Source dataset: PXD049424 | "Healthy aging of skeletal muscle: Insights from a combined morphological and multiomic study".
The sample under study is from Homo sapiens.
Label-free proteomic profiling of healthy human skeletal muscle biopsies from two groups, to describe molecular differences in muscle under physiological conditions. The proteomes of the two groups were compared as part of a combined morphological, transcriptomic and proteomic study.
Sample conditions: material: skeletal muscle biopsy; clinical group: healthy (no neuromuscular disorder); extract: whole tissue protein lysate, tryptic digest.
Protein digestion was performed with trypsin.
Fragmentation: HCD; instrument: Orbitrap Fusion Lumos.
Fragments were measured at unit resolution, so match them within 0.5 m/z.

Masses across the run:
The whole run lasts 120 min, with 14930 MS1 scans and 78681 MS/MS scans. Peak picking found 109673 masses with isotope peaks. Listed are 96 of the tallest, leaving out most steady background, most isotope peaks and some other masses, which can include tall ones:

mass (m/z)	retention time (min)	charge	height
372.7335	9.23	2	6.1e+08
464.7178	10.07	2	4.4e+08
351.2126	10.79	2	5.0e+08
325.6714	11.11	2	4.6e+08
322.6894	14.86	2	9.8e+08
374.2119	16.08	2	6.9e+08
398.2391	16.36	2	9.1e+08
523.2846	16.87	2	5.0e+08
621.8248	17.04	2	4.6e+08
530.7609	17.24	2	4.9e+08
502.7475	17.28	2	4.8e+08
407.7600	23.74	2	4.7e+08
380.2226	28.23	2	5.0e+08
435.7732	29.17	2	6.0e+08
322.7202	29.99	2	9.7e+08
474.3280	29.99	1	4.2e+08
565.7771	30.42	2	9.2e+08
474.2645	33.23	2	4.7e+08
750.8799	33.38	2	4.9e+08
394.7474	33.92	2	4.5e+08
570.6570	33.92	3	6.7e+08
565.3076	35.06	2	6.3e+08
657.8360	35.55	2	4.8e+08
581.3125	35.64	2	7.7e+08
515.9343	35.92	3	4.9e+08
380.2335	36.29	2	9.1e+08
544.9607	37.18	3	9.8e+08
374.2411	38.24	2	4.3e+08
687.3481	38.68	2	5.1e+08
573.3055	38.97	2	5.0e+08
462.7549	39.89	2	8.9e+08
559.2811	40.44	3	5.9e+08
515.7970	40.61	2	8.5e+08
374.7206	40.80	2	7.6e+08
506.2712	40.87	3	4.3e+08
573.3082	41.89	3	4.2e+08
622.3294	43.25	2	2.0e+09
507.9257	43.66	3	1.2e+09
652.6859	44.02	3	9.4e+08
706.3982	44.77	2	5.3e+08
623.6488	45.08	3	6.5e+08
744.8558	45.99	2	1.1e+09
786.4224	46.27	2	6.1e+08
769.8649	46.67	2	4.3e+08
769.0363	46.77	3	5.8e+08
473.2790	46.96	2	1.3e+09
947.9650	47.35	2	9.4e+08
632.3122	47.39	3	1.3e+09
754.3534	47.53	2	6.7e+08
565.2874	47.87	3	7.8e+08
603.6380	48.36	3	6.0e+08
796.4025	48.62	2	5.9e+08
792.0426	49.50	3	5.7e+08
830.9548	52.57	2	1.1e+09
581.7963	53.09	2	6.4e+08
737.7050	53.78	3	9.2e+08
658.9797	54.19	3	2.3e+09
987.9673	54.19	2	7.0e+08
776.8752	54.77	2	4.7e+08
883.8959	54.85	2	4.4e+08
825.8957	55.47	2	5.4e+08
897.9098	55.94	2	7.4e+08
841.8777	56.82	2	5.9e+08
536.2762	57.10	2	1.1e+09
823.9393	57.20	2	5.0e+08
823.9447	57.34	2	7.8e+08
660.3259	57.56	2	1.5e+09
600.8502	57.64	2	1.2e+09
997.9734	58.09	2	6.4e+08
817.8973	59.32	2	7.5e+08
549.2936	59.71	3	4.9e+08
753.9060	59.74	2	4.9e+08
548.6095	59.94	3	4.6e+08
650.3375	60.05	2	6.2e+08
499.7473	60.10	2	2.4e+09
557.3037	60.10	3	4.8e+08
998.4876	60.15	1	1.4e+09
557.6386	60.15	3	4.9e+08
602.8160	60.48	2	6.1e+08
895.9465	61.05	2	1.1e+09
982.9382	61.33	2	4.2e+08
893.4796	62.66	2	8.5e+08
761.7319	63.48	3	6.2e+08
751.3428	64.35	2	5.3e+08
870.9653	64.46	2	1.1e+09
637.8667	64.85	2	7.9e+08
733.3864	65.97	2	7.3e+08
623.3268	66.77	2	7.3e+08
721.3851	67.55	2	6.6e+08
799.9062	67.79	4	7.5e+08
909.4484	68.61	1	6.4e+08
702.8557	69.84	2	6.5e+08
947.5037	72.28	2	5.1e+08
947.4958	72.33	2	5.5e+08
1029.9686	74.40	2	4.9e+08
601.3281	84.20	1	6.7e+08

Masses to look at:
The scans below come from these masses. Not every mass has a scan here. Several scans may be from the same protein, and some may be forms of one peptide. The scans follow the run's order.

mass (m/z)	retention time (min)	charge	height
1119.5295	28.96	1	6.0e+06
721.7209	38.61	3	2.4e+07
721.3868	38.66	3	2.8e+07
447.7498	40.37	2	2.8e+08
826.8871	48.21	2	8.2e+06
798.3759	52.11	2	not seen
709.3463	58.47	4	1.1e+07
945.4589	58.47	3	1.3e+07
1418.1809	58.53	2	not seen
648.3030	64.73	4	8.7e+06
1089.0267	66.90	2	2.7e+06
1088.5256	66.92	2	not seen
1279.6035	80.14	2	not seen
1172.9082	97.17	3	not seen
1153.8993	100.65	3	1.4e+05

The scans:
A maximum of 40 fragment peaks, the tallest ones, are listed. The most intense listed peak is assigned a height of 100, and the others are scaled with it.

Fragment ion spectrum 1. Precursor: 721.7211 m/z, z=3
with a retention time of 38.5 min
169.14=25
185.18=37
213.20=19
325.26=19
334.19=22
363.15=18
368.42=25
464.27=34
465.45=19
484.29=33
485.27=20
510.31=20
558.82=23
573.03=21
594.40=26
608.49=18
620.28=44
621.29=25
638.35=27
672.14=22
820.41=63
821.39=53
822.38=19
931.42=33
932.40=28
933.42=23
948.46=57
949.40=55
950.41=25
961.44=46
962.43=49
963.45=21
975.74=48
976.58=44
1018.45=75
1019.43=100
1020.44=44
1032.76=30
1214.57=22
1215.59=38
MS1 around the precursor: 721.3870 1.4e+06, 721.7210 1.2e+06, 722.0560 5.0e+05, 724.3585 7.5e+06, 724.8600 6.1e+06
Candidate: VLDRPGPPEGPVQVTGVTSEK isolated at M+1
Probability correct: 85%
Lower-ranked matches: none close
From: Titin (TTN, Q8WZ42)
Annotation: a2 185.18 | b2 213.20 | y3 363.15 | b7++ 368.42 | y4 464.27 | b4 484.29 | y11++ 573.03 | y6 620.28 | b6 638.35 | b13++ 672.14 | y8 820.41 | y9-NH3 931.42 | y9 948.46 | b9 961.44 | y19++ 975.74 | b10 1018.45 | b12 1214.57

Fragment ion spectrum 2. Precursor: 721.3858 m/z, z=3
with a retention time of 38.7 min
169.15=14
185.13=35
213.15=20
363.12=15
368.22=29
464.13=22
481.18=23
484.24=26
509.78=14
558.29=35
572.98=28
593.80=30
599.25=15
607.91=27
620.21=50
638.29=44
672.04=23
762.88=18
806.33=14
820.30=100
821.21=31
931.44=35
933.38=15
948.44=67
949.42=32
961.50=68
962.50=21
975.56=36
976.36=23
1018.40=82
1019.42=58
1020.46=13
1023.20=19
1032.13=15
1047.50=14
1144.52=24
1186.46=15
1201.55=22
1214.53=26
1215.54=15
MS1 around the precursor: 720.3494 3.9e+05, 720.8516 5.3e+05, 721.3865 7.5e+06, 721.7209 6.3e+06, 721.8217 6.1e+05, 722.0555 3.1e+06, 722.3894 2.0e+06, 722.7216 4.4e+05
Candidate: VLDRPGPPEGPVQVTGVTSEK
Probability correct: 99%
Lower-ranked matches: none close
From: Titin (TTN, Q8WZ42)
Annotation: a2 185.13 | b2 213.15 | y3 363.12 | b7++ 368.22 | y4 464.13 | b9++ 481.18 | b4 484.24 | b10++ 509.78 | b11++ 558.29 | y11++ 572.98 | b12-NH3++ or b12-H2O++ 599.25 | b12++ 607.91 | y6 620.21 | b6 638.29 | b13++ 672.04 | y15++ or b15-H2O++ 762.88 | y8 820.30 | y8 isotope 821.21 | a9 933.38 | y9 948.44 | y9 isotope 949.42 | b9 961.50 | b9 isotope 962.50 | y19++ 975.56 | b10 1018.40 | b10 isotope 1019.42 | y20++ 1032.13 | y10 1047.50 | y11 1144.52 | y12 1201.55 | b12 1214.53 | b12 isotope 1215.54

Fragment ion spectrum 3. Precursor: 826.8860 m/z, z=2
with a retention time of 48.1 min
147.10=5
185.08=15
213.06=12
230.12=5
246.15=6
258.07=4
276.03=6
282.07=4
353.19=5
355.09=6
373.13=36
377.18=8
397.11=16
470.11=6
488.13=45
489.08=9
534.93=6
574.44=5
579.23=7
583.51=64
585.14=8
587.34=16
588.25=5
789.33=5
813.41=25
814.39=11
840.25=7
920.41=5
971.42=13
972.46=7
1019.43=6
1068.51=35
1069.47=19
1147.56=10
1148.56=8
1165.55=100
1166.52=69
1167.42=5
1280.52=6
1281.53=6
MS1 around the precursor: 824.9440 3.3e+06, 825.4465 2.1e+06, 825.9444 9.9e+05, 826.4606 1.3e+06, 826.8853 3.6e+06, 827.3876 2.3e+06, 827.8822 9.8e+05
Candidate: DPC(cam)DPPGTPEPIMVK
Probability correct: 99%
Lower-ranked matches: none close
From: Titin (TTN, Q8WZ42)
Annotation: y1 147.10 | a2 185.08 | b2 213.06 | y2 246.15 | b3-H2O 355.09 | b3 373.13 | y3 377.18 | b4-H2O 470.11 | b4 488.13 | b4 isotope 489.08 | y10++ 534.93 | y11-H2O++ 574.44 | y11++ 583.51 | b5 585.14 | y5 587.34 | y5 isotope 588.25 | y7 813.41 | y7 isotope 814.39 | b8 840.25 | y9 971.42 | y9 isotope 972.46 | y10 1068.51 | y10 isotope 1069.47 | y11-H2O 1147.56 | y11 1165.55 | y11 isotope 1166.52 | y12 1280.52 | y12 isotope 1281.53

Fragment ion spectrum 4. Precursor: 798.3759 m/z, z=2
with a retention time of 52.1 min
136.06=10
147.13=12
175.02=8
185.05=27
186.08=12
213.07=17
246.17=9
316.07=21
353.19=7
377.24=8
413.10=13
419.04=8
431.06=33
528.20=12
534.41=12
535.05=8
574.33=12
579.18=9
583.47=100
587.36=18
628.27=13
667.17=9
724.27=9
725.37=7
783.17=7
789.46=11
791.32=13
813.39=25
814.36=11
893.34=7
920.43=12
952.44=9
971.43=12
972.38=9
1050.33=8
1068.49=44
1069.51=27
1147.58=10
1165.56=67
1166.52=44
Relative to scan 3, this peptide measures about 57.02 Da lighter. Shared peaks include scan 3's y3, y5, y7, y9, y10, y10++, y11 and y11++. Moved by the same mass: scan 3's b3 to 316.07, b4 to 431.06, b5 to 528.20, b8 to 783.17.
Candidate: DPCDPPGTPEPIMVK
Probability correct: 99%
Lower-ranked matches: none close
From: Titin (TTN, Q8WZ42)
Annotation: y1 147.13 | a2 185.05 | b2 213.07 | y2 246.17 | b3 316.07 | y3 377.24 | b4-H2O 413.10 | b4 431.06 | b5 528.20 | y10++ 535.05 | y11-H2O++ 574.33 | y11++ 583.47 | y5 587.36 | b8 783.17 | prec-H2O++ 789.46 | y7 813.39 | y7 isotope 814.36 | y9 971.43 | y9 isotope 972.38 | y10 1068.49 | y10 isotope 1069.51 | y11-H2O 1147.58 | y11 1165.56 | y11 isotope 1166.52

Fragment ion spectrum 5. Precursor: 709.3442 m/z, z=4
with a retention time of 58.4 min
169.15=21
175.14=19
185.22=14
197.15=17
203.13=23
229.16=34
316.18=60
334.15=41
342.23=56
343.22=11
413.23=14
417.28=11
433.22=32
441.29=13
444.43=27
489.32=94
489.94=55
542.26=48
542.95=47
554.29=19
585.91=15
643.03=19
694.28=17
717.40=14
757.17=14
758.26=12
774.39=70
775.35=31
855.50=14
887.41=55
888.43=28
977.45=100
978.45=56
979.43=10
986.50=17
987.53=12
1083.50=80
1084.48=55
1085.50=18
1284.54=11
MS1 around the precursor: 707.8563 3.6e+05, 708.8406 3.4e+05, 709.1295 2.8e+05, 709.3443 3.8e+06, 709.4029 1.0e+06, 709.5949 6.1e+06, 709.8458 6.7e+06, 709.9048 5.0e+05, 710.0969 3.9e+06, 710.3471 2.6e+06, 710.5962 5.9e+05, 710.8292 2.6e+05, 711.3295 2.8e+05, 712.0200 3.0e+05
Candidate: DSMVIQWHEPVNNGGSPVIGYHLER
Probability correct: 99%
Lower-ranked matches: none close
From: Titin (TTN, Q8WZ42)
Annotation: y1 175.14 | b2 203.13 | b3-H2O 316.18 | b3 334.15 | y3 417.28 | b4 433.22 | y7++ 444.43 | y9++ 542.26 | y4 554.29 | y10++ 585.91 | y12++ 643.03 | y5 717.40 | y14++ 757.17 | y6 774.39 | y6 isotope 775.35 | y7 887.41 | y7 isotope 888.43 | y8 986.50 | y8 isotope 987.53 | y9 1083.50 | y9 isotope 1084.48 | y12 1284.54

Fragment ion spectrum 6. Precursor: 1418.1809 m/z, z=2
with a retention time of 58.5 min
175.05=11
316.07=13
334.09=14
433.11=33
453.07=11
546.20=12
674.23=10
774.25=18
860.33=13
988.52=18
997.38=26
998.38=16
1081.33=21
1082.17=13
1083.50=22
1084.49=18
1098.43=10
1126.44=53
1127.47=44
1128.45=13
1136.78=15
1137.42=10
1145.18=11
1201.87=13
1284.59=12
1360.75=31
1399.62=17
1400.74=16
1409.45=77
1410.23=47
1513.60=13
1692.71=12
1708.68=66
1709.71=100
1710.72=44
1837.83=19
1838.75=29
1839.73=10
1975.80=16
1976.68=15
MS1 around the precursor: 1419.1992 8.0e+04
Against scan 5, this peptide measures about 1.00 Da heavier. Recurring here: scan 5's b3, b4, y1, y6, y9 and y12.
Candidate: DSMVIQWHEPVNN(deam)GGSPVIGYHLER
Probability correct: 95%
Lower-ranked matches: none close
From: Titin (TTN, Q8WZ42)
Annotation: y1 175.05 | b3-H2O 316.07 | b3 334.09 | b4 433.11 | b5 546.20 | b6 674.23 | y6 774.25 | b7 860.33 | y18++ 988.52 | b8 997.38 | b8 isotope 998.38 | y19++ 1081.33 | y9 1083.50 | y9 isotope 1084.49 | a9 1098.43 | b9 1126.44 | b9 isotope 1127.47 | y12 1284.59 | y24++ 1360.75 | y13 1399.62 | y13 isotope 1400.74 | prec-H2O++ 1409.45 | y14 1513.60 | y16-NH3 1692.71 | y16 1709.71 | y16 isotope 1710.72 | y17 1838.75 | y17 isotope 1839.73 | y18 1975.80 | y18 isotope 1976.68

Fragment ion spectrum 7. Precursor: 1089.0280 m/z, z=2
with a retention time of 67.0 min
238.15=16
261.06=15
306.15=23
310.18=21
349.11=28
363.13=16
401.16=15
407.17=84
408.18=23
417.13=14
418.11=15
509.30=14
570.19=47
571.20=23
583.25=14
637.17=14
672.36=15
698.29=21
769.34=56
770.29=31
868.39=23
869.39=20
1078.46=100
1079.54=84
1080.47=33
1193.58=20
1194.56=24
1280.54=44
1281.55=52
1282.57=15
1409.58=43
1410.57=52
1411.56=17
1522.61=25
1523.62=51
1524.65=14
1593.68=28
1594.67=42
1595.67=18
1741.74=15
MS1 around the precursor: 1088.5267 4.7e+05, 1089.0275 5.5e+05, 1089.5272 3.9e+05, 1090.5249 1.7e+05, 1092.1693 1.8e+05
Candidate: YGQSFALESDPIVAQYPYK isolated at M+1
Probability correct: 40%
Lower-ranked matches: YGQSFALESDPIVAQ(deam)YPYK 10%
The 1 Da shift has two readings: isotope or deamidation.
From: Titin (TTN, Q8WZ42), if the peptide is right
Annotation (best match): y2 310.18 | b3 349.11 | y3 407.17 | b4-H2O 418.11 | y4 570.19 | y4 isotope 571.20 | b5 583.25 | b6-NH3 637.17 | y5 698.29 | y6 769.34 | y6 isotope 770.29 | y7 868.39 | y9 1078.46 | y10 1193.58 | y11 1280.54 | y12 1409.58 | y13 1522.61 | y14 1593.68 | a16 1741.74

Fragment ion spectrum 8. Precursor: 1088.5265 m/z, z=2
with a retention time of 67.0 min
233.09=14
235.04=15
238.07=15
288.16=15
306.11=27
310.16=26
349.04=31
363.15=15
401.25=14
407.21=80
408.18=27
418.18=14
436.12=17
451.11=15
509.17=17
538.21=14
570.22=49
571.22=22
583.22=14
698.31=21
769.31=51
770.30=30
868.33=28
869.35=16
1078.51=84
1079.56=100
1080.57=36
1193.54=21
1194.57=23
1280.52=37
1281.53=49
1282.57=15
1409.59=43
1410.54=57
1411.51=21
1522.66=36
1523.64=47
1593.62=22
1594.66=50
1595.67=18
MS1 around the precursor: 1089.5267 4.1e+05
Candidate: YGQSFALESDPIVAQYPYK
Probability correct: 90%
Lower-ranked matches: none close
From: Titin (TTN, Q8WZ42)
Annotation: y2 310.16 | b3 349.04 | y3 407.21 | y3 isotope 408.18 | b4-H2O 418.18 | b4 436.12 | y4 570.22 | y4 isotope 571.22 | b5 583.22 | y5 698.31 | y6 769.31 | y6 isotope 770.30 | y7 868.33 | y7 isotope 869.35 | y9 1078.51 | prec-H2O++ 1079.56 | y10 1193.54 | y11 1280.52 | y12 1409.59 | y13 1522.66 | y14 1593.62

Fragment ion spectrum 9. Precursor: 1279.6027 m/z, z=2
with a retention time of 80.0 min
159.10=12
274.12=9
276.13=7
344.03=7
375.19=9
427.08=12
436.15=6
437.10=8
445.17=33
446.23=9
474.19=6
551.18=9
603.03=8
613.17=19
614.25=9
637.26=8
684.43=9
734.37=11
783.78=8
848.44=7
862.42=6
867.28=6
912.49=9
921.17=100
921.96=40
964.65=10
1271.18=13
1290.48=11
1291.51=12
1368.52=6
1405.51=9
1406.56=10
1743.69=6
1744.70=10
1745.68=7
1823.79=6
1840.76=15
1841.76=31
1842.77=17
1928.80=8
Candidate: C(pyrocam)SLTWSPPLQDGGSDISHYVVEK
Probability correct: 70%
Lower-ranked matches: none close
From: Titin (TTN, Q8WZ42), if the peptide is right
Annotation: Imm-W 159.10 | y2 276.13 | b3 344.03 | y3 375.19 | b4-H2O 427.08 | b4 445.17 | b4 isotope 446.23 | y4 474.19 | a5 603.03 | b5-H2O 613.17 | b5-H2O isotope 614.25 | y5 637.26 | b8 912.49 | y17++ 921.17 | y18++ 964.65 | y12 1290.48 | y13 1405.51 | y16 1743.69 | y17-NH3 1823.79 | y17 1840.76

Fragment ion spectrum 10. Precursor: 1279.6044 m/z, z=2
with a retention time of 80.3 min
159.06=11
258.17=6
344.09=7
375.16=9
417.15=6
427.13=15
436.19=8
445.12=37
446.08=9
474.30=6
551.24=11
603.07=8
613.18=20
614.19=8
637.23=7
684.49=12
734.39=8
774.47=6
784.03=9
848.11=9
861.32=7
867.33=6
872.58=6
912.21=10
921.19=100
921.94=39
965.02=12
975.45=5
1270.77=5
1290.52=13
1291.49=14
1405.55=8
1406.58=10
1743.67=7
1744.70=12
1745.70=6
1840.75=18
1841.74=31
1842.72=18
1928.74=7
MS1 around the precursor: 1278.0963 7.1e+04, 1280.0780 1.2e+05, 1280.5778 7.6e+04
Candidate: C(pyrocam)SLTWSPPLQDGGSDISHYVVEK
Probability correct: 70%
Lower-ranked matches: none close
From: Titin (TTN, Q8WZ42), if the peptide is right
Annotation: Imm-W 159.06 | y2-H2O 258.17 | b3 344.09 | y3 375.16 | a4 417.15 | b4-H2O 427.13 | b4 445.12 | b4 isotope 446.08 | y4 474.30 | a5 603.07 | b5-H2O 613.18 | b5-H2O isotope 614.19 | y5 637.23 | y6 774.47 | y7 861.32 | y16++ 872.58 | b8 912.21 | y17++ 921.19 | prec-H2O++ 1270.77 | y12 1290.52 | y13 1405.55 | y16 1743.67 | y17 1840.75

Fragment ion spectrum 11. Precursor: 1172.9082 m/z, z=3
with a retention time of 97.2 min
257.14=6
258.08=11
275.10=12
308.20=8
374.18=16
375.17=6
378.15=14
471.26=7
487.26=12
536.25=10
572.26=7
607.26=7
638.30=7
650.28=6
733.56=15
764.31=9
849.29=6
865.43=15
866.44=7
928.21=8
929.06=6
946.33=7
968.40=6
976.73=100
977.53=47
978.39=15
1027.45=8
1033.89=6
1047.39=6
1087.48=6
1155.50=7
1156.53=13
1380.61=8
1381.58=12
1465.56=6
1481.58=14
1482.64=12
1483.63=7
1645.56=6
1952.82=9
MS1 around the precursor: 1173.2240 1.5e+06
Candidate: FDDVSAESITLSWNPPLYTGGC(cam)QITNYIVQK
Probability correct: 90%
Lower-ranked matches: none close
From: Titin (TTN, Q8WZ42)
Annotation: y2-H2O 257.14 | y2-NH3 258.08 | y2 275.10 | y3 374.18 | b3 378.15 | y4 487.26 | a5 536.25 | a6 607.26 | y5 650.28 | y6 or b7 764.31 | y7 865.43 | y7 isotope 866.44 | b9-H2O 946.33 | y17++ 976.73 | y18++ 1033.89 | b10-H2O 1047.39 | y12 1380.61 | y13 1481.58 | y13 isotope 1482.64

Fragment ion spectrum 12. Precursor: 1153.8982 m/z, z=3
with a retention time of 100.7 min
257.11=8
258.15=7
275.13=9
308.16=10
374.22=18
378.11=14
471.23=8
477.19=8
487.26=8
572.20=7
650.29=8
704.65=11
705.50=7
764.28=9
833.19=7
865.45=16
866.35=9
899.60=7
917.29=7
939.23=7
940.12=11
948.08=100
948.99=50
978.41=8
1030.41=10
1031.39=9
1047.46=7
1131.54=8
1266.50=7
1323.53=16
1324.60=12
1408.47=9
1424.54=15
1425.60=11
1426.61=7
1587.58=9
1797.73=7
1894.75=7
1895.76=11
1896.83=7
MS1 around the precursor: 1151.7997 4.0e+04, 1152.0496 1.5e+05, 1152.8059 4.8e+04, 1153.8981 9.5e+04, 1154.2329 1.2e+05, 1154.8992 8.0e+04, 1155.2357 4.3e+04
Relative to scan 11, this peptide measures about 57.03 Da lighter. Shared peaks include scan 11's b3, y2, y3, y4, y5 and y7. Moved by the same mass, divided by the ion's charge: scan 11's y12 to 1323.53, y13 to 1424.54, y17++ to 948.08.
Candidate: FDDVSAESITLSWNPPLYTGGCQITNYIVQK
Probability correct: 99%
Lower-ranked matches: none close
From: Titin (TTN, Q8WZ42)
Annotation: y2-H2O 257.11 | y2 275.13 | y3 374.22 | b3 378.11 | b4 477.19 | y4 487.26 | y5 650.29 | y6 or b7 764.28 | b8-H2O 833.19 | y7 865.45 | y7 isotope 866.35 | y16++ 899.60 | y17++ 948.08 | y8 978.41 | b10-H2O 1047.46 | y11 1266.50 | y12 1323.53 | y12 isotope 1324.60 | y13 1424.54 | y13 isotope 1425.60 | y14 1587.58 | y16 1797.73 | y17 1894.75

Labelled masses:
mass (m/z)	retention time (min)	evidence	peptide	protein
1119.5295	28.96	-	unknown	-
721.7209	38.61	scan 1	VLDRPGPPEGPVQVTGVTSEK isolated at M+1	TTN
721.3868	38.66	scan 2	VLDRPGPPEGPVQVTGVTSEK	TTN
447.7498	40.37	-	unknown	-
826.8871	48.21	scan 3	DPC(cam)DPPGTPEPIMVK	TTN
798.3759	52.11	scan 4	DPCDPPGTPEPIMVK	TTN
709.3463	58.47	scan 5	DSMVIQWHEPVNNGGSPVIGYHLER	TTN
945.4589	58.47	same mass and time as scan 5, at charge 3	DSMVIQWHEPVNNGGSPVIGYHLER	TTN
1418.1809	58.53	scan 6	DSMVIQWHEPVNN(deam)GGSPVIGYHLER	TTN
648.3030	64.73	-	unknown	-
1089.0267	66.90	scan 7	YGQSFALESDPIVAQYPYK isolated at M+1 (only a guess)	TTN, if the peptide is right
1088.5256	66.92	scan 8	YGQSFALESDPIVAQYPYK	TTN
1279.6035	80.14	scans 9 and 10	C(pyrocam)SLTWSPPLQDGGSDISHYVVEK (uncertain)	TTN, if the peptide is right
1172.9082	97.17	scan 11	FDDVSAESITLSWNPPLYTGGC(cam)QITNYIVQK	TTN
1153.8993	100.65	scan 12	FDDVSAESITLSWNPPLYTGGCQITNYIVQK	TTN

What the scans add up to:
- Scans 1, 2, 3, 4, 5, 6, 8, 11 and 12: 5 peptides of Titin (TTN, Q8WZ42). These scans cover residues 24259-24289, 24330-24348, 24364-24388, 24446-24460 and 24642-24662 of its 34350 residues. Scans 7, 9 and 10 may belong here too.